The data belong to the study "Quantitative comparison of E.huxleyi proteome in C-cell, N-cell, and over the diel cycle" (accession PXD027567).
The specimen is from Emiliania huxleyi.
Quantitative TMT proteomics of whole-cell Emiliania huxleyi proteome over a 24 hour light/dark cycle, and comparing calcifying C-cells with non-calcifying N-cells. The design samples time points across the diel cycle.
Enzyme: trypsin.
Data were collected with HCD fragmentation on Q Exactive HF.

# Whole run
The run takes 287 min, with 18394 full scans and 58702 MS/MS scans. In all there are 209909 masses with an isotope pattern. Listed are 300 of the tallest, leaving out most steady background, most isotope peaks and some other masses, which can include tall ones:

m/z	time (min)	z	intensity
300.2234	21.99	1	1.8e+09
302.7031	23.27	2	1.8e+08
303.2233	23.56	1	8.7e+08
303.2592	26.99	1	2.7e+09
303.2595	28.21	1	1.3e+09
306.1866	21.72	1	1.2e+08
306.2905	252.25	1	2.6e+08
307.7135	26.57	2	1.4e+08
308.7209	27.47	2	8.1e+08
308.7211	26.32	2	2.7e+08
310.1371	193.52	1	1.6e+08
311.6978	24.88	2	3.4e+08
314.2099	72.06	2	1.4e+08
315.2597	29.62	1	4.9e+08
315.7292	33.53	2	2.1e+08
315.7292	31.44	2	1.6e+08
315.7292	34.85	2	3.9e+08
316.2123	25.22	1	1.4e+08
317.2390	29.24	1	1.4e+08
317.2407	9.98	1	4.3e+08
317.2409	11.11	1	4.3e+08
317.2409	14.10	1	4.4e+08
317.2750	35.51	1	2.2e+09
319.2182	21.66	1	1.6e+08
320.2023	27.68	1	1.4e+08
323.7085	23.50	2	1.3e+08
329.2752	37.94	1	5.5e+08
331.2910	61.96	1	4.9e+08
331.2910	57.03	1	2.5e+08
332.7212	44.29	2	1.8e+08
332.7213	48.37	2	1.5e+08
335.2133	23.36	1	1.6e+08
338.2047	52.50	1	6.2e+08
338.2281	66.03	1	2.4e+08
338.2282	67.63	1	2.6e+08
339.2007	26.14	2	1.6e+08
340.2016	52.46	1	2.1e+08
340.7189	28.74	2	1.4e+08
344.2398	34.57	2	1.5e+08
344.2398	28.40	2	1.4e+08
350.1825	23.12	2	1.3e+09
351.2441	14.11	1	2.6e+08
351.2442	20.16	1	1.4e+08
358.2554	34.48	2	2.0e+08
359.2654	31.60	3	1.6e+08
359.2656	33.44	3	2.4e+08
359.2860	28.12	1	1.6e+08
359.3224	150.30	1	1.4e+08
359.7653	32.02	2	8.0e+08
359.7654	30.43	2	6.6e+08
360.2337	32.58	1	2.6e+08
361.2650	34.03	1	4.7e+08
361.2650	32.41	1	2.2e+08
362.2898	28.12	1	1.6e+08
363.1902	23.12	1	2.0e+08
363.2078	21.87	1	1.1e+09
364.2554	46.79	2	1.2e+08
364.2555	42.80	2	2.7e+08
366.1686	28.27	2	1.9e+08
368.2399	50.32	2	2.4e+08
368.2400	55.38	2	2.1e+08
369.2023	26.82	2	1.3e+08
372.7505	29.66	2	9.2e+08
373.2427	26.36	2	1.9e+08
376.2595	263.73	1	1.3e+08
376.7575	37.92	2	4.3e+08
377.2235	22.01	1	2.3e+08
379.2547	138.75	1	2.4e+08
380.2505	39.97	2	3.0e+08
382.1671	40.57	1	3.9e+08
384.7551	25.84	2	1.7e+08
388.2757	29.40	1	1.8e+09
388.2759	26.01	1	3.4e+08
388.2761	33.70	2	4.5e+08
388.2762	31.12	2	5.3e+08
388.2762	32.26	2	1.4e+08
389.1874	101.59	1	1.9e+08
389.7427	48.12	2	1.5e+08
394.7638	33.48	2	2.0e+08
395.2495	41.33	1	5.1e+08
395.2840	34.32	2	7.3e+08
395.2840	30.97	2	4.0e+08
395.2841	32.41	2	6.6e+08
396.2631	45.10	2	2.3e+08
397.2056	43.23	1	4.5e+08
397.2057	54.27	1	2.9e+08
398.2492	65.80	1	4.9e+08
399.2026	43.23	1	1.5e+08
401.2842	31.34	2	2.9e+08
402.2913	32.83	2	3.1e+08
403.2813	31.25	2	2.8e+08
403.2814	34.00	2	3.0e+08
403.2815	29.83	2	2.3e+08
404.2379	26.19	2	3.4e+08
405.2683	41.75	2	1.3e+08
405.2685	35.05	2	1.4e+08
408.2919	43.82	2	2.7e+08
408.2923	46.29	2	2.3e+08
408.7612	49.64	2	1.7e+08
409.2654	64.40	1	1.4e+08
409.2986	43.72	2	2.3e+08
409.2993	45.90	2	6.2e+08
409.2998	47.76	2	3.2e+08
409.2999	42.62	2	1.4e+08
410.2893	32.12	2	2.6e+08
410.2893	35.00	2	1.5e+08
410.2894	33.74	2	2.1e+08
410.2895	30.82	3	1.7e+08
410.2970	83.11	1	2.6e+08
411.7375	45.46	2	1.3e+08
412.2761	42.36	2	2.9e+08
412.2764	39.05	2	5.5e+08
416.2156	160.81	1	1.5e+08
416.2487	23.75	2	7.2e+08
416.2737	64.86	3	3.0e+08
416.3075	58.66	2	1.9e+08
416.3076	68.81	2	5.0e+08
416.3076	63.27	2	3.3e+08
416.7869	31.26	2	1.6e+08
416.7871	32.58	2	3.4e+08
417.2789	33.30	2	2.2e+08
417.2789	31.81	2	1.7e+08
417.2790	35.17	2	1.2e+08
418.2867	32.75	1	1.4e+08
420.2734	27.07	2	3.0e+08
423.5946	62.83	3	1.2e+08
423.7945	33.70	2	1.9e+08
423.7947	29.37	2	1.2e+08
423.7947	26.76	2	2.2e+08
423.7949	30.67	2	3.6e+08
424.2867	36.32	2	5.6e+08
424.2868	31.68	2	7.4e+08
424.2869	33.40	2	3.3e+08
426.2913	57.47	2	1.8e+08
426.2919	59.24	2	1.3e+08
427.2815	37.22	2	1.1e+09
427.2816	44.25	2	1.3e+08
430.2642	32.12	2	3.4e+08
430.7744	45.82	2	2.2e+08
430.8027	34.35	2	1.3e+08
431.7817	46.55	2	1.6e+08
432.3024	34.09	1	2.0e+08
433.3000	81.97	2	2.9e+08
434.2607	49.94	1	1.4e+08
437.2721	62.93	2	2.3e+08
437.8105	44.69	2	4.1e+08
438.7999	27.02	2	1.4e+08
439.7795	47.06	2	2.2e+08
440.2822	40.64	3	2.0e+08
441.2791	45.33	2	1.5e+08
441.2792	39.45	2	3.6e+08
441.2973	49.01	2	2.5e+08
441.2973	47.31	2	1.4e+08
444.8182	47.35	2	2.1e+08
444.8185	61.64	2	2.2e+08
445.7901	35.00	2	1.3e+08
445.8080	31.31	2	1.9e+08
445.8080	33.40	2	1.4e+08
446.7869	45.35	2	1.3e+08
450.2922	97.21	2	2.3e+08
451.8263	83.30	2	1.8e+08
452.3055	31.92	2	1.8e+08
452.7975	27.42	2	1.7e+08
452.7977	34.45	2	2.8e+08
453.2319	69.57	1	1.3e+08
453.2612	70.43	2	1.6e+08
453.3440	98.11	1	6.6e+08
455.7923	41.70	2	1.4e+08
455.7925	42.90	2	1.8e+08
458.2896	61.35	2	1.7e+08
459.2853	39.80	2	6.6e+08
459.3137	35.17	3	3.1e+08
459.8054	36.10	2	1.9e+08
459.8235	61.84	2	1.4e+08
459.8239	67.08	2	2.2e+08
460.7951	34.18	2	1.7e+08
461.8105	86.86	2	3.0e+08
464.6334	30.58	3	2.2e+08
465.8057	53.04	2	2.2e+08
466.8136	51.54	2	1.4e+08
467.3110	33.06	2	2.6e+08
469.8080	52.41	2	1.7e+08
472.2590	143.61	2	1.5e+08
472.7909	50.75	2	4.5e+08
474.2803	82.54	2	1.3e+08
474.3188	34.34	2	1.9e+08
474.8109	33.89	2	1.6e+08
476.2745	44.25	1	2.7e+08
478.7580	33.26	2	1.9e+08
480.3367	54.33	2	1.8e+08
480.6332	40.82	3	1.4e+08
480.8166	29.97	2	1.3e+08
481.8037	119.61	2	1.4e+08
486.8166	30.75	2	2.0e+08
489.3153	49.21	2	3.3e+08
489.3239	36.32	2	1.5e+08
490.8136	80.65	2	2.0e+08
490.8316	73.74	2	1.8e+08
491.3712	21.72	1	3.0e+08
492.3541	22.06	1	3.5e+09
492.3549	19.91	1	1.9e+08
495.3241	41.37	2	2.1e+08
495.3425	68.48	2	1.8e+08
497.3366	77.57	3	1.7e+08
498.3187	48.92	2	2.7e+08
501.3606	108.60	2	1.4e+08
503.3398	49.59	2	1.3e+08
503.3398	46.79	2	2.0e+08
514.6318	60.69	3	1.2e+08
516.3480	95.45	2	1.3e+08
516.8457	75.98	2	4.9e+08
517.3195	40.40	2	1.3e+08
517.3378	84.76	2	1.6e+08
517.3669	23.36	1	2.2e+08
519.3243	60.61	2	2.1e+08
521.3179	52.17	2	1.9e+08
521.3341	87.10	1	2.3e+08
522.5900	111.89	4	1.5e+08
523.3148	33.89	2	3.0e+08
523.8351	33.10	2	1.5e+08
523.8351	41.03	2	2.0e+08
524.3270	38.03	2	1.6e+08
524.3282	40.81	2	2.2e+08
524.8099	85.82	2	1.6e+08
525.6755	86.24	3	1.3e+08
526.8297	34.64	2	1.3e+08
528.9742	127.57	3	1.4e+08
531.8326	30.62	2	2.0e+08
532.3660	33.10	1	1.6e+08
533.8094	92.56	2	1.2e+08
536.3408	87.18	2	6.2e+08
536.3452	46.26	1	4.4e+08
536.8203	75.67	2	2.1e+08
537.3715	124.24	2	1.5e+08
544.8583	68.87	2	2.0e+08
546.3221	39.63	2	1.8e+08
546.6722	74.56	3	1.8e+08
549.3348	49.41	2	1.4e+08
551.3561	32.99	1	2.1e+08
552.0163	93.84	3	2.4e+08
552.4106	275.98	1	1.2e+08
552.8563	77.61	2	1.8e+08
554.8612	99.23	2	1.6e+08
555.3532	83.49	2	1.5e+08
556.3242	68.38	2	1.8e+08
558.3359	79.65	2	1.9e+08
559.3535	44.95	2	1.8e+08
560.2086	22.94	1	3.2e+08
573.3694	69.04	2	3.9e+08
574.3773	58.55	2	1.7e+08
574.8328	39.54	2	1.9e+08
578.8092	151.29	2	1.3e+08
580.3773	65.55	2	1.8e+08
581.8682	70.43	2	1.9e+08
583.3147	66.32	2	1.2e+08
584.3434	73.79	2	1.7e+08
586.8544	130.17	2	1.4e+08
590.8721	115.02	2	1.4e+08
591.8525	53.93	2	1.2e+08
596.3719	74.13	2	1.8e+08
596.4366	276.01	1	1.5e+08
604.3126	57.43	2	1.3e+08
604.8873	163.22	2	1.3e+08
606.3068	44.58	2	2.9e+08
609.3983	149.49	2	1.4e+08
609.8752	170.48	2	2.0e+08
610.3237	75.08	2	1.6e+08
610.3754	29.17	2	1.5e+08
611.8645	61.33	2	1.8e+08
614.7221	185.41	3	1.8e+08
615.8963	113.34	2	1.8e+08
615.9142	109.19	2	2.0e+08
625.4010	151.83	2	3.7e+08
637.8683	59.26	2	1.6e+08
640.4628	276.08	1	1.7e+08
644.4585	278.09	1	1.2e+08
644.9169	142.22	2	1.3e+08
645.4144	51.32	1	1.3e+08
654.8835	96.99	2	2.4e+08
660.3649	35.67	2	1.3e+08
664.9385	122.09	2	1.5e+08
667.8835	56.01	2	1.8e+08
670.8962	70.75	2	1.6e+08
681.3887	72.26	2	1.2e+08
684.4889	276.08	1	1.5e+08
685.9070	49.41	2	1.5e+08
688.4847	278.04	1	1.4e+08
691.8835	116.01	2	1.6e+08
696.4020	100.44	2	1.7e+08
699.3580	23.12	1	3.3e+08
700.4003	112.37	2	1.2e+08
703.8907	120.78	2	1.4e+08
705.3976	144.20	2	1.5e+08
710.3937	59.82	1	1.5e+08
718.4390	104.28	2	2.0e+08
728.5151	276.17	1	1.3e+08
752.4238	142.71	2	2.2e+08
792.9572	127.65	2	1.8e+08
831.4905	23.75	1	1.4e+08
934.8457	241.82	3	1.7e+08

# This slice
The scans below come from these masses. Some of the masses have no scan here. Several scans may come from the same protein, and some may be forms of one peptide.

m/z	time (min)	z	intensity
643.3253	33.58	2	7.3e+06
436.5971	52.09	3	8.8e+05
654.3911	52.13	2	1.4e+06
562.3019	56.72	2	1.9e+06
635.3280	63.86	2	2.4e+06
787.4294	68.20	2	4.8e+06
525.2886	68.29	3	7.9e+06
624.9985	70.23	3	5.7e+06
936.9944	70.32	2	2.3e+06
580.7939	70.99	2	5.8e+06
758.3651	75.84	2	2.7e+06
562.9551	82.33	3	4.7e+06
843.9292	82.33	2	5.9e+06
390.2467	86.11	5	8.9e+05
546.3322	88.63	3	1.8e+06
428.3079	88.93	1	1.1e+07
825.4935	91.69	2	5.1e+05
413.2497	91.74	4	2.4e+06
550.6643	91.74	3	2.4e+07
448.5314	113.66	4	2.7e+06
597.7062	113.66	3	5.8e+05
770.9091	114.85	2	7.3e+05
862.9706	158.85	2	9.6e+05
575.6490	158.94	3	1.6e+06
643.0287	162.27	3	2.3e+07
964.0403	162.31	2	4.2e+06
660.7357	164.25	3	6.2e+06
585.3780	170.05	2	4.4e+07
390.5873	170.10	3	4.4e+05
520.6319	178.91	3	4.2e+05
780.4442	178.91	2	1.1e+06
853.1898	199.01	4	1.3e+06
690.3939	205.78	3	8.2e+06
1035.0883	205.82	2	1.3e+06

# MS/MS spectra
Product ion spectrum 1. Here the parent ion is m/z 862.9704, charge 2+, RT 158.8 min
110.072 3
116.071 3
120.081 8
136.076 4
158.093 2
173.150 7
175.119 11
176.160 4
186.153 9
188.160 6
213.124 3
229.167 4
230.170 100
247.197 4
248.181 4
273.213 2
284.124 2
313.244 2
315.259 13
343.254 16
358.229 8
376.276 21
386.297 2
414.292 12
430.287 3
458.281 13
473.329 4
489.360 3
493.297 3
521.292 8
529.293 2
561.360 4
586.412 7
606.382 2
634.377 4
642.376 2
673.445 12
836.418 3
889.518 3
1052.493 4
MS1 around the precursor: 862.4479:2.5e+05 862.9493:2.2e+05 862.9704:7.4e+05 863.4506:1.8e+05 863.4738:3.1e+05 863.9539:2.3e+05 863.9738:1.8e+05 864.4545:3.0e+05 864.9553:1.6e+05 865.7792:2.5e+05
Proposed peptide: [+229.1629]-IAFC[+57.0215]DTDSPLK[+229.1629]
Assignment confidence: near certain
Peaks accounted for:
- 230.170: intact tag
- 376.276: y1
- 343.254: b1
- 315.259: a1
- 414.292: b2
- 673.445: y4
- 120.081: immonium F
- 586.412: y3
- 1052.493: b7
- 561.360: b3
- 836.418: b5
- 889.518: y6
- 489.360: y2
- 386.297: a2

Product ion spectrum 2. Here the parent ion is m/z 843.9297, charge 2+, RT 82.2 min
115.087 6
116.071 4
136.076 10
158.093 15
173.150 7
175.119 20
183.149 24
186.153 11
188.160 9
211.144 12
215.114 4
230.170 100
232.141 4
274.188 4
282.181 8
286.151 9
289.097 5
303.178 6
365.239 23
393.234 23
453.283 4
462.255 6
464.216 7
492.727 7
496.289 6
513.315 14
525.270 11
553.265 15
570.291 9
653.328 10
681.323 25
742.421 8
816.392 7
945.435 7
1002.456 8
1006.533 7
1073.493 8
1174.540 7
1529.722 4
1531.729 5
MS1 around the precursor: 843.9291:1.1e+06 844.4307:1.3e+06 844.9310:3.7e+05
Proposed peptide: [+229.1629]-YC[+57.0215]QYTGATPIAGR
Assignment confidence: near certain
Peaks accounted for:
- 230.170: intact tag
- 681.323: b3
- 183.149: internal PI-28
- 393.234: b1
- 365.239: a1
- 175.119: y1
- 158.093: y1-17
- 553.265: b2
- 513.315: y5
- 211.144: internal PI
- 525.270: a2
- 136.076: immonium Y
- 653.328: a3
- 286.151: y3-17
- 1073.493: b7
- 1002.456: b6
- 742.421: y8
- 282.181: internal PIA
- 945.435: b5
- 1174.540: b8
- 1006.533: y10
- 496.289: y5-17
- 303.178: y3
- 289.097: internal C[+57.0215]Q
- 215.114: y2-17
- 232.141: y2

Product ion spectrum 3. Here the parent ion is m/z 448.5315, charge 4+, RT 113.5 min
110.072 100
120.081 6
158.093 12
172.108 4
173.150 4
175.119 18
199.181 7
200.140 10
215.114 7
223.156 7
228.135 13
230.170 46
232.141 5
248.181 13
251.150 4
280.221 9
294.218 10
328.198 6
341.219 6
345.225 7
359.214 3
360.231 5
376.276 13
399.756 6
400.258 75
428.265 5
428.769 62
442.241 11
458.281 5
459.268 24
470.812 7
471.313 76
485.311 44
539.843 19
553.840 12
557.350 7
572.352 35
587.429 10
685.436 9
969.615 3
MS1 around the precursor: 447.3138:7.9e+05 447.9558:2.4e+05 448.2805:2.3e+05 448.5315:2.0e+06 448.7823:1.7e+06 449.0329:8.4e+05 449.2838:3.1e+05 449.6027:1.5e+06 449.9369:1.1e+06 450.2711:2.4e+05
Proposed peptide: [+229.1629]-K[+229.1629]PDGIHIINLGR
Assignment confidence: near certain
Peaks accounted for:
- 110.072: immonium H
- 400.258: b3^2
- 428.769: b4^2
- 230.170: intact tag
- 485.311: b5^2
- 572.352: y5
- 459.268: y4
- 175.119: y1
- 228.135: internal IN
- 158.093: y1-17
- 553.840: b6^2
- 442.241: y4-17
- 200.140: internal IN-28
- 294.218: b1^2
- 587.429: b1
- 685.436: y6
- 215.114: y2-17
- 345.225: y3
- 223.156: internal IH-28
- 341.219: internal IIN
- 328.198: y3-17
- 232.141: y2
- 251.150: internal IH
- 969.615: b5

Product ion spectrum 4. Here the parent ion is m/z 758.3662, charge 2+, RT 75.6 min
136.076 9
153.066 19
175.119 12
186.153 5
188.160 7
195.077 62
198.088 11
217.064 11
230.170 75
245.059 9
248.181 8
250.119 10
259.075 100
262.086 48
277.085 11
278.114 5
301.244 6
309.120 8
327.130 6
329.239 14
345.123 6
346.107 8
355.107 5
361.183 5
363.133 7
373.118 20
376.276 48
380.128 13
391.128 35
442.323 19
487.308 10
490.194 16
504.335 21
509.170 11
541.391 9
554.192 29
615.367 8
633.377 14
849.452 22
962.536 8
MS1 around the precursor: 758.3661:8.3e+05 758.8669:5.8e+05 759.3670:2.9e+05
Proposed peptide: [+42.0106]-SM[+15.9949]NYISEEQK[+229.1629]
Assignment confidence: near certain
Peaks accounted for:
- 259.075: b2-18
- 230.170: intact tag
- 262.086: internal M[+15.9949]N
- 376.276: y1
- 391.128: b3
- 554.192: b4
- 849.452: y5
- 504.335: y2
- 373.118: b3-18
- 490.194: b4-64
- 633.377: y3
- 277.085: b2
- 250.119: internal NY-28
- 487.308: y2-17
- 136.076: immonium Y
- 962.536: y6
- 615.367: y3-18
- 363.133: a3
- 327.130: b3-64
- 278.114: internal NY

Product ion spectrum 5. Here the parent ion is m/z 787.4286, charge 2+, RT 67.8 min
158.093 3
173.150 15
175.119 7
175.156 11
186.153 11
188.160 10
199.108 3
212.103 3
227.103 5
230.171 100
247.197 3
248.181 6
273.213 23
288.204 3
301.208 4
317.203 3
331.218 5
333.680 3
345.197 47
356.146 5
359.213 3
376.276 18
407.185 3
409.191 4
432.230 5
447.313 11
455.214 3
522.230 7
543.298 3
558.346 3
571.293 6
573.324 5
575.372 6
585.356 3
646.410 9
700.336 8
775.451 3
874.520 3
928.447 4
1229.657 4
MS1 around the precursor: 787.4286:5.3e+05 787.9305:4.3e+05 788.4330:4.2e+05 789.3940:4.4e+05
Proposed peptide: [+229.1629]-DPEEVEAQAK[+229.1629]
Assignment confidence: near certain
Peaks accounted for:
- 230.171: intact tag
- 345.197: b1
- 376.276: y1
- 447.313: y2
- 646.410: y4
- 700.336: b4
- 571.293: b3
- 575.372: y3
- 356.146: internal PEE
- 928.447: b6
- 1229.657: y9
- 455.214: internal PEEV
- 543.298: a3
- 874.520: y6
- 558.346: y3-17
- 317.203: a1
- 775.451: y5

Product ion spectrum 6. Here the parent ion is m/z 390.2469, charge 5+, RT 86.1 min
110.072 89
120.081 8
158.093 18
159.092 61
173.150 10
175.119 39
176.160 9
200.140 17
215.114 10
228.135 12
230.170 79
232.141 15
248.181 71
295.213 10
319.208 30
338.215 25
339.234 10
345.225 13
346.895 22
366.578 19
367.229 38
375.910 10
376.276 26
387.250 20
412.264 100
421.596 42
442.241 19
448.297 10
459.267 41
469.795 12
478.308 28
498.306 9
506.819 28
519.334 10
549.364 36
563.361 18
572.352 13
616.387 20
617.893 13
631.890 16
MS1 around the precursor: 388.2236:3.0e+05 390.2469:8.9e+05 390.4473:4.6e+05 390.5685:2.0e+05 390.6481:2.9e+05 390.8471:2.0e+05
Relative to scan 3, this peptide measures about 156.10 Da heavier. The peaks in common include scan 3's y1, y2, y3, y4 and y5. Shifted by that mass, divided by the ion's charge: scan 3's b3^2 to 478.308 (b4^2 here), b4^2 to 506.819 (b5^2 here), b5^2 to 563.361 (b6^2 here), b6^2 to 631.890 (b7^2 here).
Proposed peptide: [+229.1629]-RK[+229.1629]PDGIHIINLGR
Assignment confidence: near certain
Peaks accounted for:
- 110.072: immonium H
- 230.170: intact tag
- 421.596: b7^3
- 459.267: y4
- 175.119: y1
- 319.208: b4^3
- 478.308: b4^2
- 506.819: b5^2
- 338.215: b5^3
- 442.241: y4-17
- 158.093: y1-17
- 563.361: b6^2
- 200.140: internal IN-28
- 631.890: b7^2
- 232.141: y2
- 345.225: y3
- 572.352: y5
- 469.795: b4-17^2
- 228.135: internal IN
- 215.114: y2-17
- 375.910: b6^3
- 498.306: b5-17^2

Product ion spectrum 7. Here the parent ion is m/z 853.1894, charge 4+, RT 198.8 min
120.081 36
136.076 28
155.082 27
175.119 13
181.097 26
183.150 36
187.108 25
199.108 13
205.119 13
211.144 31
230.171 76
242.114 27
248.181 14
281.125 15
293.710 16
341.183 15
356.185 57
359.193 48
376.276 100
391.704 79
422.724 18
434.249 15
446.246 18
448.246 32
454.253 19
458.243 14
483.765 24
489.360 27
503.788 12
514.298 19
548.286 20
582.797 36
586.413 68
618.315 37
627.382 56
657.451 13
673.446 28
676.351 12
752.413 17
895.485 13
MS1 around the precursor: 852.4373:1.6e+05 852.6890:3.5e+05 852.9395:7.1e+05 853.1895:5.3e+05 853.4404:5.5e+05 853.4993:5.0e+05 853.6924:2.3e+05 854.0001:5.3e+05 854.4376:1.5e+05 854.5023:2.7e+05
Proposed peptide: [+229.1629]-TDHQAIAESAYANIPTIAFC[+57.0215]DTDSPLK[+229.1629] at M+2
Assignment confidence: very likely
Peaks accounted for:
- 376.276: y1
- 391.704: b5^2
- 230.171: intact tag
- 586.413: y3
- 356.185: b4^2
- 618.315: b10-18^2
- 120.081: immonium F
- 582.797: y8^2
- 183.150: internal IP-28
- 448.246: b6^2
- 211.144: internal IP
- 136.076: immonium Y
- 673.446: y4
- 489.360: y2
- 181.097: internal PT-18
- 483.765: b7^2
- 548.286: b8^2
- 446.246: b2
- 293.710: y3^2
- 199.108: internal PT
- 895.485: b6

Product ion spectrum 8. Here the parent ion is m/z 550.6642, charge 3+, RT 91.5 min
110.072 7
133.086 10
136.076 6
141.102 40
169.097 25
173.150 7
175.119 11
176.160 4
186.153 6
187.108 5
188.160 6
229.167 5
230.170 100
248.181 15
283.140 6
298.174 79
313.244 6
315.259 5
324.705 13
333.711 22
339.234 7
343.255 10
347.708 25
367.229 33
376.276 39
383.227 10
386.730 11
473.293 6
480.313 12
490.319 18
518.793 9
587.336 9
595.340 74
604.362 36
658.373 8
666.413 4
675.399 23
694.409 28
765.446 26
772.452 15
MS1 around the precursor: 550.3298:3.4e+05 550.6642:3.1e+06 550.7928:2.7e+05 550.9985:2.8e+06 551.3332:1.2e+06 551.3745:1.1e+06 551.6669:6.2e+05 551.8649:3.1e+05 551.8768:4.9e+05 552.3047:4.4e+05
Proposed peptide: [+229.1629]-HIDVAIPANNK[+229.1629]
Assignment confidence: near certain
Peaks accounted for:
- 230.170: intact tag
- 298.174: b3^2
- 595.340: b3
- 141.102: internal PA-28
- 376.276: y1
- 604.362: y3
- 367.229: b1
- 694.409: b4
- 765.446: b5
- 347.708: b4^2
- 169.097: internal PA
- 675.399: y4
- 490.319: y2
- 772.452: y5
- 480.313: b2
- 386.730: y5^2
- 383.227: b5^2
- 587.336: y3-17
- 658.373: y4-17
- 339.234: a1
- 110.072: immonium H
- 473.293: y2-17
- 283.140: internal PAN
- 666.413: a4

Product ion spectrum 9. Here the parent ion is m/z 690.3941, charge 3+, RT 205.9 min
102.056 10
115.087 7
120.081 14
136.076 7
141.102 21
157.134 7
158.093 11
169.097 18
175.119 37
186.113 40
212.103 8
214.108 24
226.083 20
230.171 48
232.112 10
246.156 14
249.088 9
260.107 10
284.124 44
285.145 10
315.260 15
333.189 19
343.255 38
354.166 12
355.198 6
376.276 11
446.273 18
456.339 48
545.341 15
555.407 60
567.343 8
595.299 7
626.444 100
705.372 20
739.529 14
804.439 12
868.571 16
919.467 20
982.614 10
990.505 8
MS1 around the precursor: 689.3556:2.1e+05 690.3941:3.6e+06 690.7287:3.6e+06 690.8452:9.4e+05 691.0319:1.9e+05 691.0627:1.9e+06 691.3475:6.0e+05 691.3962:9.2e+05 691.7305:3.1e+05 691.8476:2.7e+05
Proposed peptide: [+229.1629]-IIVAIENPADVC[+57.0215]VISAR
Assignment confidence: near certain
Peaks accounted for:
- 626.444: b4
- 555.407: b3
- 456.339: b2
- 230.171: intact tag
- 284.124: internal PAD
- 343.255: b1
- 175.119: y1
- 141.102: internal PA-28
- 705.372: y6
- 919.467: y8
- 333.189: y3
- 446.273: y4
- 169.097: internal PA
- 868.571: b6
- 545.341: y5
- 315.260: a1
- 246.156: y2
- 739.529: b5
- 804.439: y7
- 158.093: y1-17
- 102.056: immonium E
- 260.107: internal VC[+57.0215]
- 232.112: internal VC[+57.0215]-28
- 982.614: b7
- 212.103: internal NP
- 990.505: y9

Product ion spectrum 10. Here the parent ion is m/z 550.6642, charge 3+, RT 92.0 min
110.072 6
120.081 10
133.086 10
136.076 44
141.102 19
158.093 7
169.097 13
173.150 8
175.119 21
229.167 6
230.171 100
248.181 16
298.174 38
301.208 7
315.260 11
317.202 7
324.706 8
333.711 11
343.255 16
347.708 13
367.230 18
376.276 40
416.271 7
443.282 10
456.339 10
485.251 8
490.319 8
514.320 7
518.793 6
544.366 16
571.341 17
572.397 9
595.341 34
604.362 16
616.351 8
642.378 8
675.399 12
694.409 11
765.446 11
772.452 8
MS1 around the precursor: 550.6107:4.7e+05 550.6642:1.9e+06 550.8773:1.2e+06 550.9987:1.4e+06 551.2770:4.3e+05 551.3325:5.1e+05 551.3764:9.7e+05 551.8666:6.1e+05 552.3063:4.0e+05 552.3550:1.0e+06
The same precursor as scan 8. Recurring here: scan 8's b4, b4^2, b5, y1, y2, y3, y4 and y5.
Proposed peptide: [+229.1629]-HIDVAIPANNK[+229.1629]
Assignment confidence: near certain
Peaks accounted for:
- 230.171: intact tag
- 376.276: y1
- 298.174: b3^2
- 595.341: b3
- 367.230: b1
- 604.362: y3
- 347.708: b4^2
- 675.399: y4
- 694.409: b4
- 765.446: b5
- 642.378: y10^2
- 490.319: y2
- 772.452: y5
- 110.072: immonium H

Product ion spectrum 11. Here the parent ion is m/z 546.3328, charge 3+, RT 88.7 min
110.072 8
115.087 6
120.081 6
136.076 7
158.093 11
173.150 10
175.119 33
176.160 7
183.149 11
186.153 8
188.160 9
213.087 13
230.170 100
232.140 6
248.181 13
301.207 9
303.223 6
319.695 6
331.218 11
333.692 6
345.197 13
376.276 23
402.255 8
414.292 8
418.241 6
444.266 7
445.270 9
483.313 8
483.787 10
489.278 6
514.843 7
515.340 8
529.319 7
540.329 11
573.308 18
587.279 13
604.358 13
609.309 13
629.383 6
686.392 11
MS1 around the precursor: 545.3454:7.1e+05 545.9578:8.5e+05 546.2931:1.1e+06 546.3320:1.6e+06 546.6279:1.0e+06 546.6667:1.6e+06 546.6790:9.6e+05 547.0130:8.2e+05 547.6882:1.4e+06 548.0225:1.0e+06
Proposed peptide: [+229.1629]-TYDK[+229.1629]LQLAAR
Assignment confidence: near certain
Peaks accounted for:
- 230.170: intact tag
- 175.119: y1
- 609.309: b3
- 604.358: b6^2
- 158.093: y1-17
- 540.329: b5^2
- 331.218: b1
- 483.787: b4^2
- 515.340: y7^2 isotope
- 514.843: y7^2
- 136.076: immonium Y
- 303.223: a1

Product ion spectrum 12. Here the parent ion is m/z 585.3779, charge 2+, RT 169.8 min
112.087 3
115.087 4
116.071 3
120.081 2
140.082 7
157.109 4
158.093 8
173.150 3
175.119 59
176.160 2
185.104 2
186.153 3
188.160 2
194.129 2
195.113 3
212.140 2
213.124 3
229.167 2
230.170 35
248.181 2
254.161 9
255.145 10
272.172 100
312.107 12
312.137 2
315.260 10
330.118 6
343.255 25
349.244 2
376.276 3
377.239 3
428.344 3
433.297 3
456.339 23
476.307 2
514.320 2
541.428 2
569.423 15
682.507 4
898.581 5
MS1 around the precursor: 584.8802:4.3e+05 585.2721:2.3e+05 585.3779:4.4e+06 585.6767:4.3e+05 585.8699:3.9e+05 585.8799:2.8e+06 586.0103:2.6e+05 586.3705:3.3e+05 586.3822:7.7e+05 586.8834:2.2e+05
Proposed peptide: [+229.1629]-LLLLTDPR
Assignment confidence: near certain
Peaks accounted for:
- 272.172: y2
- 175.119: y1
- 230.170: intact tag
- 343.255: b1
- 456.339: b2
- 569.423: b3
- 315.260: a1
- 255.145: y2-17
- 254.161: y2-18
- 158.093: y1-17
- 898.581: b6
- 157.109: y1-18
- 682.507: b4
- 428.344: a2
- 112.087: immonium R-17
- 541.428: a3

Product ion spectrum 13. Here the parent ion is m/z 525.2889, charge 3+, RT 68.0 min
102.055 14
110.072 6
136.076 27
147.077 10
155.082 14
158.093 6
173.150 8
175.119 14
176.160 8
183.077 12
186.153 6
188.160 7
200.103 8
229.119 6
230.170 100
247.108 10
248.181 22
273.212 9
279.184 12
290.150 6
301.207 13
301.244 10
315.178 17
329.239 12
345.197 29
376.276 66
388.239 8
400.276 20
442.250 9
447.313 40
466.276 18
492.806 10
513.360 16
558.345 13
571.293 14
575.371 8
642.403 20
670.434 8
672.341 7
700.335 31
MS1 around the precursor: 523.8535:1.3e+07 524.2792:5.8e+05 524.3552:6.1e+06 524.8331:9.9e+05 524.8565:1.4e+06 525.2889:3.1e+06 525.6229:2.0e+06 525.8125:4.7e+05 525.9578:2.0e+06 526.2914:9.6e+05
Same neutral mass as scan 5, in a different charge state and at about the same time. The peaks in common include scan 5's b1, b3, b4, y1, y2 and y3.
Proposed peptide: [+229.1629]-DPEEVEAQAK[+229.1629]
Assignment confidence: near certain
Peaks accounted for:
- 230.170: intact tag
- 376.276: y1
- 447.313: y2
- 700.335: b4
- 345.197: b1
- 571.293: b3
- 102.055: immonium E
- 558.345: y3-17
- 442.250: b2
- 575.371: y3
- 672.341: a4

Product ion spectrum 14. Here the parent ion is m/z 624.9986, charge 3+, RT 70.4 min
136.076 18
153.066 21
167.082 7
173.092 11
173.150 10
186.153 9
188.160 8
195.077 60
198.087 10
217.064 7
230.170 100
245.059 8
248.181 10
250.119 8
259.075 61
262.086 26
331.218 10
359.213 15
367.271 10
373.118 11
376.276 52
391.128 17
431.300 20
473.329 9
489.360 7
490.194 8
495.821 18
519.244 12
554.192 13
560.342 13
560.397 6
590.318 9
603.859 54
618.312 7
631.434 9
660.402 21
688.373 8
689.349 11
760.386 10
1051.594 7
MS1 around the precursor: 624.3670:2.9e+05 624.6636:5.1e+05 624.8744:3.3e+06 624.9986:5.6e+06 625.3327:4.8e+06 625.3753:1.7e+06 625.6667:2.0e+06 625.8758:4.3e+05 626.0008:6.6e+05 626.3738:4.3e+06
Relative to scan 4, the neutral mass is about 357.26 Da heavier. Shared peaks include scan 4's b3, b4 and y1.
Proposed peptide: [+42.0106]-SM[+15.9949]NYISEEQK[+229.1629]K[+229.1629]
Assignment confidence: near certain
Peaks accounted for:
- 230.170: intact tag
- 259.075: b2-18
- 603.859: y6^2
- 376.276: y1
- 262.086: internal M[+15.9949]N
- 660.402: y7^2
- 431.300: y3^2
- 136.076: immonium Y
- 495.821: y4^2
- 391.128: b3
- 554.192: b4
- 560.342: y5^2
- 373.118: b3-18
- 367.271: y2^2
- 490.194: b4-64

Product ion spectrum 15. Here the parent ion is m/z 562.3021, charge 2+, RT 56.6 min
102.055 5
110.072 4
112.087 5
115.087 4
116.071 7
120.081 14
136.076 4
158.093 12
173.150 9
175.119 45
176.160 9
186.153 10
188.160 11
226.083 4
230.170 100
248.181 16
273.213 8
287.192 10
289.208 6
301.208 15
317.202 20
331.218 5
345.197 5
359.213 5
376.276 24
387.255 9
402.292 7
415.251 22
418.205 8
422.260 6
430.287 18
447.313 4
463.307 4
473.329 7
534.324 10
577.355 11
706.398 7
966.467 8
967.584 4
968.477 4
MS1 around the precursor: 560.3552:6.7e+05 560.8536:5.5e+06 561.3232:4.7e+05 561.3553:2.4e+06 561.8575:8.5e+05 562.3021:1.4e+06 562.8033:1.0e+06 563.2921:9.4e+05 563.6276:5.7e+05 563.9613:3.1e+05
Proposed peptide: [+229.1629]-SIFENER
Assignment confidence: very likely
Peaks accounted for:
- 230.170: intact tag
- 175.119: y1
- 317.202: b1
- 430.287: b2
- 120.081: immonium F
- 158.093: y1-17
- 577.355: b3
- 418.205: y3
- 706.398: b4
- 402.292: a2
- 289.208: a1
- 112.087: immonium R-17
- 102.055: immonium E

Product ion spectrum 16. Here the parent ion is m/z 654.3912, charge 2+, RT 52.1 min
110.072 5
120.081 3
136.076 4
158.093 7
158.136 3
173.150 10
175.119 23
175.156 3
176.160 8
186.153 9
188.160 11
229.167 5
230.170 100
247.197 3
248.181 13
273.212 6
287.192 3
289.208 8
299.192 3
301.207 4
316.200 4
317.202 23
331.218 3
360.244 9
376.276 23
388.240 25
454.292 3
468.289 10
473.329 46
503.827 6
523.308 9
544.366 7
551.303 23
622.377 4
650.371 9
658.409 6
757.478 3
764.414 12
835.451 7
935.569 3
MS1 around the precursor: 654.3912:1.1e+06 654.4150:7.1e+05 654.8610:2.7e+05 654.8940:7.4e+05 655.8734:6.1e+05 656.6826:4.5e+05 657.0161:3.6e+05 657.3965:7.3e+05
Proposed peptide: [+229.1629]-SAYVNAPK[+229.1629]
Assignment confidence: near certain
Peaks accounted for:
- 230.170: intact tag
- 473.329: y2
- 388.240: b2
- 376.276: y1
- 317.202: b1
- 551.303: b3
- 764.414: b5
- 650.371: b4
- 360.244: a2
- 523.308: a3
- 289.208: a1
- 835.451: b6
- 544.366: y3
- 658.409: y4
- 136.076: immonium Y
- 622.377: a4
- 757.478: y5

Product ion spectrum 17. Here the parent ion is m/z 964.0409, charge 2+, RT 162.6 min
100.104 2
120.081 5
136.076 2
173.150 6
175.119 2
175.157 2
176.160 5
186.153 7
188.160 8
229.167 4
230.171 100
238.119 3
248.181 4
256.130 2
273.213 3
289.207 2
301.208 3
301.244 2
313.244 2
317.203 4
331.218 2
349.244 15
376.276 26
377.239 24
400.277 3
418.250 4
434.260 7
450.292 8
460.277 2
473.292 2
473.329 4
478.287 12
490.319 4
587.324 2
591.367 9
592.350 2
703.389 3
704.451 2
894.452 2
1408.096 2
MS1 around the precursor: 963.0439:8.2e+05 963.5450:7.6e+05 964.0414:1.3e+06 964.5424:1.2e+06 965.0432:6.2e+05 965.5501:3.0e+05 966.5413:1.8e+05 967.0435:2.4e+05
Proposed peptide: [+229.1629]-FTPGTFTNQITNK[+229.1629]
Assignment confidence: near certain
Peaks accounted for:
- 230.171: intact tag
- 376.276: y1
- 377.239: b1
- 349.244: a1
- 478.287: b2
- 591.367: y3
- 450.292: a2
- 120.081: immonium F
- 490.319: y2
- 238.119: internal TPG-18
- 460.277: b2-18
- 704.451: y4
- 256.130: internal TPG
- 473.292: y2-17

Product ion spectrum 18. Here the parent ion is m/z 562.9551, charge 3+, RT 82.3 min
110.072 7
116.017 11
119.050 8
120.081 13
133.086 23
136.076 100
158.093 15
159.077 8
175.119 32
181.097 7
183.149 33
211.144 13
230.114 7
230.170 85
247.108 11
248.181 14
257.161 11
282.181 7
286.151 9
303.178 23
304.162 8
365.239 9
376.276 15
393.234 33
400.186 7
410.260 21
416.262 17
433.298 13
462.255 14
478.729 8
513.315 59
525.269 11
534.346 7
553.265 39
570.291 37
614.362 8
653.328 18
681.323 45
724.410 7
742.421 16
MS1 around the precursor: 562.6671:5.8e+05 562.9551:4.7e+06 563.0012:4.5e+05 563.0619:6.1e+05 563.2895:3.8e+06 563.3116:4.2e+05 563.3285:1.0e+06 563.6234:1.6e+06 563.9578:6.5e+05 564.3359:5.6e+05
Same neutral mass as scan 2, in a different charge state and at about the same time. The peaks in common include that scan's b1, b2, b3, y1, y3, y5 and y8.
Proposed peptide: [+229.1629]-YC[+57.0215]QYTGATPIAGR
Assignment confidence: near certain
Peaks accounted for:
- 136.076: immonium Y
- 230.170: intact tag
- 513.315: y5
- 681.323: b3
- 553.265: b2
- 183.149: internal PI-28
- 393.234: b1
- 175.119: y1
- 303.178: y3
- 653.328: a3
- 416.262: y4
- 742.421: y8
- 158.093: y1-17
- 211.144: internal PI
- 525.269: a2
- 257.161: y5^2
- 286.151: y3-17
- 365.239: a1
- 159.077: internal TG
- 614.362: y6
- 230.114: internal TGA
- 282.181: internal PIA
- 724.410: y8-18

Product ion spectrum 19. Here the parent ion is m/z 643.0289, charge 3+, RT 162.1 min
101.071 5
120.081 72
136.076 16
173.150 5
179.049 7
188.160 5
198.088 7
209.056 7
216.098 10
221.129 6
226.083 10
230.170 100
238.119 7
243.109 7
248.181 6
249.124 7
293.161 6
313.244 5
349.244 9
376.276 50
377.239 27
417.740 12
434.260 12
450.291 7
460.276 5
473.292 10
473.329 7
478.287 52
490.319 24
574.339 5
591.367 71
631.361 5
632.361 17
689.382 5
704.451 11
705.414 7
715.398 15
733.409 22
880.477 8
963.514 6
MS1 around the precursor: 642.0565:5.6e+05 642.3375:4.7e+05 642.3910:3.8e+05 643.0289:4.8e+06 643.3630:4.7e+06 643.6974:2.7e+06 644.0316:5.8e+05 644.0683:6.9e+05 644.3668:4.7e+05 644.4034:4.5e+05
Same neutral mass as scan 17, at another charge. Recurring here: that scan's b1, b2, y1, y2, y3 and y4.
Proposed peptide: [+229.1629]-FTPGTFTNQITNK[+229.1629]
Assignment confidence: near certain
Peaks accounted for:
- 230.170: intact tag
- 120.081: immonium F
- 591.367: y3
- 478.287: b2
- 376.276: y1
- 377.239: b1
- 490.319: y2
- 733.409: b5
- 632.361: b4
- 715.398: b5-18
- 704.451: y4
- 216.098: internal TN
- 473.292: y2-17
- 349.244: a1
- 880.477: b6
- 198.088: internal TN-18
- 705.414: a5
- 249.124: internal TF
- 450.291: a2
- 243.109: internal NQ
- 221.129: internal TF-28
- 963.514: b7-18
- 460.276: b2-18
- 101.071: immonium Q
- 574.339: y3-17

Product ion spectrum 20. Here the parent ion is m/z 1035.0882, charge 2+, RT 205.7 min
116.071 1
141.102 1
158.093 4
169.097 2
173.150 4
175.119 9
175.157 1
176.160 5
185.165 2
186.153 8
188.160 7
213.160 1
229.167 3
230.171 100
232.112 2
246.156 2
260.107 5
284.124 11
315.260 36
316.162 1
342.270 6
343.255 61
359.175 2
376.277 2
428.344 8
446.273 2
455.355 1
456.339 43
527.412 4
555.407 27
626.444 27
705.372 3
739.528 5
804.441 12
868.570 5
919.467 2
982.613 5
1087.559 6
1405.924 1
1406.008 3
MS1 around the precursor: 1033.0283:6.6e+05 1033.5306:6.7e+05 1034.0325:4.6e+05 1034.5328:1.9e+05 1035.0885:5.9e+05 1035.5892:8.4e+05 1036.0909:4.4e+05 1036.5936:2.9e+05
Same neutral mass as scan 9, in a different charge state and at about the same time. The peaks in common include scan 9's b6, b7, y1, y2, y4, y6, y7 and y8.
Proposed peptide: [+229.1629]-IIVAIENPADVC[+57.0215]VISAR
Assignment confidence: near certain
Peaks accounted for:
- 230.171: intact tag
- 343.255: b1
- 456.339: b2
- 315.260: a1
- 555.407: b3
- 626.444: b4
- 804.441: y7
- 284.124: internal PAD
- 175.119: y1
- 428.344: a2
- 1087.559: y10
- 739.528: b5
- 982.613: b7
- 260.107: internal VC[+57.0215]
- 868.570: b6
- 158.093: y1-17
- 527.412: a3
- 705.372: y6
- 359.175: internal VC[+57.0215]V
- 446.273: y4
- 919.467: y8
- 246.156: y2
- 169.097: internal PA
- 232.112: internal VC[+57.0215]-28
- 185.165: internal IV-28
- 141.102: internal PA-28
- 316.162: y3-17
- 213.160: internal IV

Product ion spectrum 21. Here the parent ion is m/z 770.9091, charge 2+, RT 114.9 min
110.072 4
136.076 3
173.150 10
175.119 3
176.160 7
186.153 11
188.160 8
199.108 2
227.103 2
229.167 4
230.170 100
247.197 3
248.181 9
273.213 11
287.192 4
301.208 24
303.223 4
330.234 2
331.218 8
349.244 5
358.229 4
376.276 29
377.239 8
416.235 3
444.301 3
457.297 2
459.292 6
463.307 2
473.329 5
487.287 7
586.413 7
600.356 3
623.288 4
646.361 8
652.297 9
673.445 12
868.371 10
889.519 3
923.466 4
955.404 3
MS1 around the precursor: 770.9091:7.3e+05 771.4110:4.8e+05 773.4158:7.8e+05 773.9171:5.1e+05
Relative to scan 1, this peptide measures about 184.12 Da lighter. Recurring here: that scan's y1, y3, y4 and y6. Shifted by that mass: that scan's b3 to 377.239 (b1 here), b5 to 652.297 (b3 here), b7 to 868.371 (b5 here).
Proposed peptide: [+229.1629]-FC[+57.0215]DTDSPLK[+229.1629]
Assignment confidence: near certain
Peaks accounted for:
- 230.170: intact tag
- 376.276: y1
- 673.445: y4
- 868.371: b5
- 652.297: b3
- 377.239: b1
- 586.413: y3
- 349.244: a1
- 889.519: y6
- 955.404: b6

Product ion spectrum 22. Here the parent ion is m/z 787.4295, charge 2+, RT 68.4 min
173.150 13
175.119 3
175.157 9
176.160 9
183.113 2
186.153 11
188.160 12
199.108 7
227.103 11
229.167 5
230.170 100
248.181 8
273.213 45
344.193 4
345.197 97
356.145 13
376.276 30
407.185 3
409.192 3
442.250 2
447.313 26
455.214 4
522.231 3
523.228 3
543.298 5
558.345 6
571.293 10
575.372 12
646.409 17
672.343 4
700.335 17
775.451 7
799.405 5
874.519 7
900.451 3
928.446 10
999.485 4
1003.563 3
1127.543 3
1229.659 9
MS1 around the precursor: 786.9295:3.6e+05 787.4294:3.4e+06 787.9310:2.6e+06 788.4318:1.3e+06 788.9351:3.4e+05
The same neutral mass as scan 13, at another charge and at about the same time. Recurring here: that scan's b1, b2, b3, b4, y1, y2 and y3.
Proposed peptide: [+229.1629]-DPEEVEAQAK[+229.1629]
Assignment confidence: near certain
Peaks accounted for:
- 230.170: intact tag
- 345.197: b1
- 376.276: y1
- 447.313: y2
- 700.335: b4
- 646.409: y4
- 356.145: internal PEE
- 575.372: y3
- 227.103: internal PE
- 571.293: b3
- 928.446: b6
- 1229.659: y9
- 775.451: y5
- 874.519: y6
- 199.108: internal PE-28
- 558.345: y3-17
- 543.298: a3
- 799.405: b5
- 455.214: internal PEEV
- 672.343: a4
- 999.485: b7
- 1003.563: y7
- 1127.543: b8
- 900.451: a6
- 442.250: b2

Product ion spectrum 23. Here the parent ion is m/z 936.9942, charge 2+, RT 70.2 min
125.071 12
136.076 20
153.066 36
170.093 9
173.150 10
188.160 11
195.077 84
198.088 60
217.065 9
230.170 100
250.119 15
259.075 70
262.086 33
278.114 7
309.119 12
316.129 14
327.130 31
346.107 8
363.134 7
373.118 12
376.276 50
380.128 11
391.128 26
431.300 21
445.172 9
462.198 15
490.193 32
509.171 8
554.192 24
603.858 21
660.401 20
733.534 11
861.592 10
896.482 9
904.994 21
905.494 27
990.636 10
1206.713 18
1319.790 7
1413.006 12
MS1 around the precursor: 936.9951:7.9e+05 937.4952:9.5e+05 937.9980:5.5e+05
The same neutral mass as scan 14, in a different charge state and at about the same time. The peaks in common include that scan's b3, b4, y1, y6^2 and y7^2.
Proposed peptide: [+42.0106]-SM[+15.9949]NYISEEQK[+229.1629]K[+229.1629]
Assignment confidence: near certain
Peaks accounted for:
- 230.170: intact tag
- 259.075: b2-18
- 376.276: y1
- 490.193: b4-64
- 327.130: b3-64
- 905.494: precursor-64^2 isotope
- 391.128: b3
- 554.192: b4
- 904.994: precursor-64^2
- 603.858: y6^2
- 136.076: immonium Y
- 660.401: y7^2
- 1206.713: y6
- 373.118: b3-18
- 733.534: y2
- 861.592: y3
- 990.636: y4
- 1319.790: y7
- 363.134: a3

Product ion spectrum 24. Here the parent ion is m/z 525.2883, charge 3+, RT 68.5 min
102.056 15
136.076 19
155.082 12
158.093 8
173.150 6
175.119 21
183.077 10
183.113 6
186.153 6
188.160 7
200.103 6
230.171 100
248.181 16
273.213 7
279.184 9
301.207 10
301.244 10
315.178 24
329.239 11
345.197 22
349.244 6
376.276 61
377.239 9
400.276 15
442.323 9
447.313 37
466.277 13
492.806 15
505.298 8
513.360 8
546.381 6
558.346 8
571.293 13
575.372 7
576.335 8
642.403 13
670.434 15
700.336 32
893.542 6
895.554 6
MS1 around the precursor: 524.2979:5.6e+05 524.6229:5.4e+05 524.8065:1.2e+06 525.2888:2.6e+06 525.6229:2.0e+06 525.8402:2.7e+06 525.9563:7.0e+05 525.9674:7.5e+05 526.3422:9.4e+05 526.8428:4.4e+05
The same neutral mass as scan 5, in a different charge state. Recurring here: scan 5's b1, b3, b4, y1, y2 and y3.
Proposed peptide: [+229.1629]-DPEEVEAQAK[+229.1629]
Assignment confidence: near certain
Peaks accounted for:
- 230.171: intact tag
- 376.276: y1
- 447.313: y2
- 700.336: b4
- 345.197: b1
- 102.056: immonium E
- 571.293: b3
- 558.346: y3-17
- 575.372: y3

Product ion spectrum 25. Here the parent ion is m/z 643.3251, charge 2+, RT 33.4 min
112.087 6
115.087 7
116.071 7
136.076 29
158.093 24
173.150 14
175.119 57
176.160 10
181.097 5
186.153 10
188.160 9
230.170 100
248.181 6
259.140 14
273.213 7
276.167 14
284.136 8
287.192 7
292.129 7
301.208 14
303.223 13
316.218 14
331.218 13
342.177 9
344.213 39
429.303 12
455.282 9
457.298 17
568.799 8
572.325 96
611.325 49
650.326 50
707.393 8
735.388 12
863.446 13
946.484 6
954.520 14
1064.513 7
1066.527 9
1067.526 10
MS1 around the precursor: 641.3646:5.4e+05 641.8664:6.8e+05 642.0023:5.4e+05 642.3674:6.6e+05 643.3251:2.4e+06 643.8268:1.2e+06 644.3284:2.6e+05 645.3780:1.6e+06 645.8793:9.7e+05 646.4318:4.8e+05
Proposed peptide: [+229.1629]-NLDYQM[+15.9949]TR
Assignment confidence: near certain
Peaks accounted for:
- 230.170: intact tag
- 572.325: b3
- 175.119: y1
- 650.326: y5-64
- 611.325: precursor-64^2
- 344.213: b1
- 136.076: immonium Y
- 158.093: y1-17
- 457.298: b2
- 316.218: a1
- 276.167: y2
- 259.140: y2-17
- 863.446: b5
- 735.388: b4
- 429.303: a2
- 707.393: a4
- 292.129: internal YQ
- 112.087: immonium R-17
- 946.484: b6-64

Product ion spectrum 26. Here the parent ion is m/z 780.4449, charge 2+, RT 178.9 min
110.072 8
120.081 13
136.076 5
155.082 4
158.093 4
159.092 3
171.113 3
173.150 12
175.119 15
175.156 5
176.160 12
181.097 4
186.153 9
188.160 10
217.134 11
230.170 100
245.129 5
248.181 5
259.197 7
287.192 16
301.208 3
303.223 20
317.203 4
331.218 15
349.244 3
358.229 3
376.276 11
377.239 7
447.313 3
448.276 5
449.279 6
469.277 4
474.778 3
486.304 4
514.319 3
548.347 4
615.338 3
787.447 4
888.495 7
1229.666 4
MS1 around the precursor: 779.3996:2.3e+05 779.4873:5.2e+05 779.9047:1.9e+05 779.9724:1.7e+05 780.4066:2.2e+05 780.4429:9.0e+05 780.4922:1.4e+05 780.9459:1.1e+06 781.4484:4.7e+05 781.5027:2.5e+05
Proposed peptide: [+229.1629]-TPPFTGPFPTLR
Assignment confidence: very likely
Peaks accounted for:
- 230.170: intact tag
- 303.223: a1
- 331.218: b1
- 175.119: y1
- 120.081: immonium F
- 888.495: y8
- 1229.666: y11
- 787.447: y7
- 469.277: y4-17
- 158.093: y1-17
- 486.304: y4
- 615.338: y11^2

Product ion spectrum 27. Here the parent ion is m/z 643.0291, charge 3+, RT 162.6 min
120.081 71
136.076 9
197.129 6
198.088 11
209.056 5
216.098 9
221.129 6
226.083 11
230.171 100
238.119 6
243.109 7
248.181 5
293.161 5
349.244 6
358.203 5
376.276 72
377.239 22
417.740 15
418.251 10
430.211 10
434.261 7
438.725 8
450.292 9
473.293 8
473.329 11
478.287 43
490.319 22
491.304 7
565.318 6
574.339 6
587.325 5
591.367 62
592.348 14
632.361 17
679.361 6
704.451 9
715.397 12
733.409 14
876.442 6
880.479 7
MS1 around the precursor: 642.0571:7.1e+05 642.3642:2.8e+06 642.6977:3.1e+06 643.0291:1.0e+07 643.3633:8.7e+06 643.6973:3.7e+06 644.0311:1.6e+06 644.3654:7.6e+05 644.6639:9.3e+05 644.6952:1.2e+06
Same precursor as scan 19. Shared peaks include scan 19's b2, b4, b5, b6, y1, y2, y3 and y4.
Proposed peptide: [+229.1629]-FTPGTFTNQITNK[+229.1629]
Assignment confidence: near certain
Peaks accounted for:
- 230.171: intact tag
- 376.276: y1
- 120.081: immonium F
- 591.367: y3
- 478.287: b2
- 377.239: b1
- 490.319: y2
- 632.361: b4
- 733.409: b5
- 715.397: b5-18
- 198.088: internal TN-18
- 216.098: internal TN
- 450.292: a2
- 704.451: y4
- 473.293: y2-17
- 880.479: b6
- 243.109: internal NQ
- 574.339: y3-17
- 349.244: a1

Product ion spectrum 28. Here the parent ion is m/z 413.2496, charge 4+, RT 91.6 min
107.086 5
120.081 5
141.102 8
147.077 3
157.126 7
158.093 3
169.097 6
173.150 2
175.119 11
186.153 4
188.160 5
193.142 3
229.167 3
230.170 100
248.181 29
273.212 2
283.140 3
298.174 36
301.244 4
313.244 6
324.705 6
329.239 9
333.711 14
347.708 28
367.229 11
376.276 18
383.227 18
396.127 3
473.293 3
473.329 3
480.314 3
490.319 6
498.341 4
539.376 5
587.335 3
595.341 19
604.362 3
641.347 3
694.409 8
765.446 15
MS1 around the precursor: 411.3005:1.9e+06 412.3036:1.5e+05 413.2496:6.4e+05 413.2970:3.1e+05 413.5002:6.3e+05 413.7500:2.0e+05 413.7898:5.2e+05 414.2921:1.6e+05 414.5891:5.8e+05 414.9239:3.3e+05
The same neutral mass as scan 8, in a different charge state and at about the same time. The peaks in common include that scan's b3^2, b4, b4^2, b5, b5^2, y1, y2 and y3.
Proposed peptide: [+229.1629]-HIDVAIPANNK[+229.1629]
Assignment confidence: near certain
Peaks accounted for:
- 230.170: intact tag
- 298.174: b3^2
- 347.708: b4^2
- 595.341: b3
- 383.227: b5^2
- 376.276: y1
- 765.446: b5
- 367.229: b1
- 694.409: b4
- 141.102: internal PA-28
- 490.319: y2
- 169.097: internal PA
- 480.314: b2
- 473.293: y2-17
- 587.335: y3-17
- 604.362: y3
- 283.140: internal PAN

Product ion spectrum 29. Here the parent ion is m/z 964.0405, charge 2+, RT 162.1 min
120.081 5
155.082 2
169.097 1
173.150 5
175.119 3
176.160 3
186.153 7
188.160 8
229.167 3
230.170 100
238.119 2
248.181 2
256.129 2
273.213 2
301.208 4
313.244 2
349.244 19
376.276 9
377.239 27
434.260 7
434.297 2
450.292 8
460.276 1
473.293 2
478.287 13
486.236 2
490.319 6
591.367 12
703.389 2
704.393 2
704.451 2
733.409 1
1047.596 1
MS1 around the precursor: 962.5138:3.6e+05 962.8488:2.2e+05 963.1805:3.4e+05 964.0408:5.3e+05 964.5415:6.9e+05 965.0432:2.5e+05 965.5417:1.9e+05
The same precursor as scan 17. Recurring here: scan 17's b1, b2, y1, y2, y3 and y4.
Proposed peptide: [+229.1629]-FTPGTFTNQITNK[+229.1629]
Assignment confidence: near certain
Peaks accounted for:
- 230.170: intact tag
- 377.239: b1
- 349.244: a1
- 478.287: b2
- 591.367: y3
- 376.276: y1
- 450.292: a2
- 490.319: y2
- 120.081: immonium F
- 704.451: y4
- 238.119: internal TPG-18
- 256.129: internal TPG
- 473.293: y2-17
- 733.409: b5
- 460.276: b2-18
- 1047.596: y7

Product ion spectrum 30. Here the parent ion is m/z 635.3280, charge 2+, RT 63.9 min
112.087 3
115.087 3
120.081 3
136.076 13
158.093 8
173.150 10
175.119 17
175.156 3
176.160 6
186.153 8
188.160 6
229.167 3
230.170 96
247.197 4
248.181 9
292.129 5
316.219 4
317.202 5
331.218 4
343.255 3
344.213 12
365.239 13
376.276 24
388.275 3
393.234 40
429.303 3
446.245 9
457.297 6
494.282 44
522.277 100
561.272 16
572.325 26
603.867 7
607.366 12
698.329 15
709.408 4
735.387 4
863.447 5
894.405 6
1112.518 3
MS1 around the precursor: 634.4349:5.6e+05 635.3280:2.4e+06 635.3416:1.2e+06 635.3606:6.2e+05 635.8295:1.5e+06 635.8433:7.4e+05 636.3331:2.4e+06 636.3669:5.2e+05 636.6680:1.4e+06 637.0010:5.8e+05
Relative to scan 25, this peptide measures about 15.99 Da lighter. Recurring here: scan 25's b1, b2, b3, b4, b5 and y1.
Proposed peptide: [+229.1629]-NLDYQMTR
Assignment confidence: near certain
Peaks accounted for:
- 230.170: intact tag
- 572.325: b3
- 175.119: y1
- 698.329: y5
- 136.076: immonium Y
- 344.213: b1
- 158.093: y1-17
- 457.297: b2
- 863.447: b5
- 316.219: a1
- 735.387: b4
- 429.303: a2
- 112.087: immonium R-17

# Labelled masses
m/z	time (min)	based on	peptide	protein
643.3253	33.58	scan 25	[+229.1629]-NLDYQM[+15.9949]TR	Small ribosomal subunit protein uS2 (R1E369)
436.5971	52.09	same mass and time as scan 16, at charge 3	[+229.1629]-SAYVNAPK[+229.1629]	Peptidase C1A papain C-terminal domain-containing protein (A0A7S3U3J4)
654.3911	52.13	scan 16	[+229.1629]-SAYVNAPK[+229.1629]	Peptidase C1A papain C-terminal domain-containing protein (A0A7S3U3J4)
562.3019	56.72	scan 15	[+229.1629]-SIFENER	Peptidase C1A papain C-terminal domain-containing protein (A0A7S3U3J4)
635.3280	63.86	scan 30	[+229.1629]-NLDYQMTR	Small ribosomal subunit protein uS2 (R1E369)
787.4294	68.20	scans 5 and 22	[+229.1629]-DPEEVEAQAK[+229.1629]	Small ribosomal subunit protein uS2 (R1E369)
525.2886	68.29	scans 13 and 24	[+229.1629]-DPEEVEAQAK[+229.1629]	Small ribosomal subunit protein uS2 (R1E369)
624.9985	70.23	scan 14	[+42.0106]-SM[+15.9949]NYISEEQK[+229.1629]K[+229.1629]	Small ribosomal subunit protein uS2 (R1E369)
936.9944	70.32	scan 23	[+42.0106]-SM[+15.9949]NYISEEQK[+229.1629]K[+229.1629]	Small ribosomal subunit protein uS2 (R1E369)
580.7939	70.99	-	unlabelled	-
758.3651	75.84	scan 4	[+42.0106]-SM[+15.9949]NYISEEQK[+229.1629]	Small ribosomal subunit protein uS2 (R1E369)
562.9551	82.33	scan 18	[+229.1629]-YC[+57.0215]QYTGATPIAGR	Small ribosomal subunit protein uS2 (R1E369)
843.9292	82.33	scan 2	[+229.1629]-YC[+57.0215]QYTGATPIAGR	Small ribosomal subunit protein uS2 (R1E369)
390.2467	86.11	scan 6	[+229.1629]-RK[+229.1629]PDGIHIINLGR	Small ribosomal subunit protein uS2 (R1E369)
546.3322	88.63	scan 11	[+229.1629]-TYDK[+229.1629]LQLAAR	Small ribosomal subunit protein uS2 (R1E369)
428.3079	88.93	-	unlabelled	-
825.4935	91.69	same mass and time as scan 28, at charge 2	[+229.1629]-HIDVAIPANNK[+229.1629]	Small ribosomal subunit protein uS2 (R1E369)
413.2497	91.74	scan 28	[+229.1629]-HIDVAIPANNK[+229.1629]	Small ribosomal subunit protein uS2 (R1E369)
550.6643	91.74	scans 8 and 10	[+229.1629]-HIDVAIPANNK[+229.1629]	Small ribosomal subunit protein uS2 (R1E369)
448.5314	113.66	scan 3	[+229.1629]-K[+229.1629]PDGIHIINLGR	Small ribosomal subunit protein uS2 (R1E369)
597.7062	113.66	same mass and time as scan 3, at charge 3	[+229.1629]-K[+229.1629]PDGIHIINLGR	Small ribosomal subunit protein uS2 (R1E369)
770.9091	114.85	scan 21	[+229.1629]-FC[+57.0215]DTDSPLK[+229.1629]	Small ribosomal subunit protein uS2 (R1E369)
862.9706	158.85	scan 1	[+229.1629]-IAFC[+57.0215]DTDSPLK[+229.1629]	Small ribosomal subunit protein uS2 (R1E369)
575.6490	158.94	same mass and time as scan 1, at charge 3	[+229.1629]-IAFC[+57.0215]DTDSPLK[+229.1629]	Small ribosomal subunit protein uS2 (R1E369)
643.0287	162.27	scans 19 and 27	[+229.1629]-FTPGTFTNQITNK[+229.1629]	Small ribosomal subunit protein uS2 (R1E369)
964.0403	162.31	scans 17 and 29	[+229.1629]-FTPGTFTNQITNK[+229.1629]	Small ribosomal subunit protein uS2 (R1E369)
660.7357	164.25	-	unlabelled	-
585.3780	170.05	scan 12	[+229.1629]-LLLLTDPR	Small ribosomal subunit protein uS2 (R1E369)
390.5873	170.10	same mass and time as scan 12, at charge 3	[+229.1629]-LLLLTDPR	Small ribosomal subunit protein uS2 (R1E369)
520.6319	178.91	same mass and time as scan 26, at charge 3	[+229.1629]-TPPFTGPFPTLR	Peptidase C1A papain C-terminal domain-containing protein (A0A7S3U3J4)
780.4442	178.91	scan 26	[+229.1629]-TPPFTGPFPTLR	Peptidase C1A papain C-terminal domain-containing protein (A0A7S3U3J4)
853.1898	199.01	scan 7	[+229.1629]-TDHQAIAESAYANIPTIAFC[+57.0215]DTDSPLK[+229.1629] at M+2	Small ribosomal subunit protein uS2 (R1E369)
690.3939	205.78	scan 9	[+229.1629]-IIVAIENPADVC[+57.0215]VISAR	Small ribosomal subunit protein uS2 (R1E369)
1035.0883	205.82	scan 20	[+229.1629]-IIVAIENPADVC[+57.0215]VISAR	Small ribosomal subunit protein uS2 (R1E369)

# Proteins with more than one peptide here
- Scans 1, 2, 3, 4, 5, 6, 7, 8, 9, 10, 11, 12, 13, 14, 17, 18, 19, 20, 21, 22, 23, 24, 25, 27, 28, 29 and 30: 15 peptides of Small ribosomal subunit protein uS2 (EHUX00137_LOCUS29396, R1E369). These scans cover residues 2-12, 29-36, 41-80, 90-115, 121-166 and 206-215 of its 283 residues.
- Scans 15, 16 and 26: 3 peptides of Peptidase C1A papain C-terminal domain-containing protein (EHUX00137_LOCUS47847, A0A7S3U3J4). These scans cover residues 302-308, 600-607 and 631-642 of its 648 residues.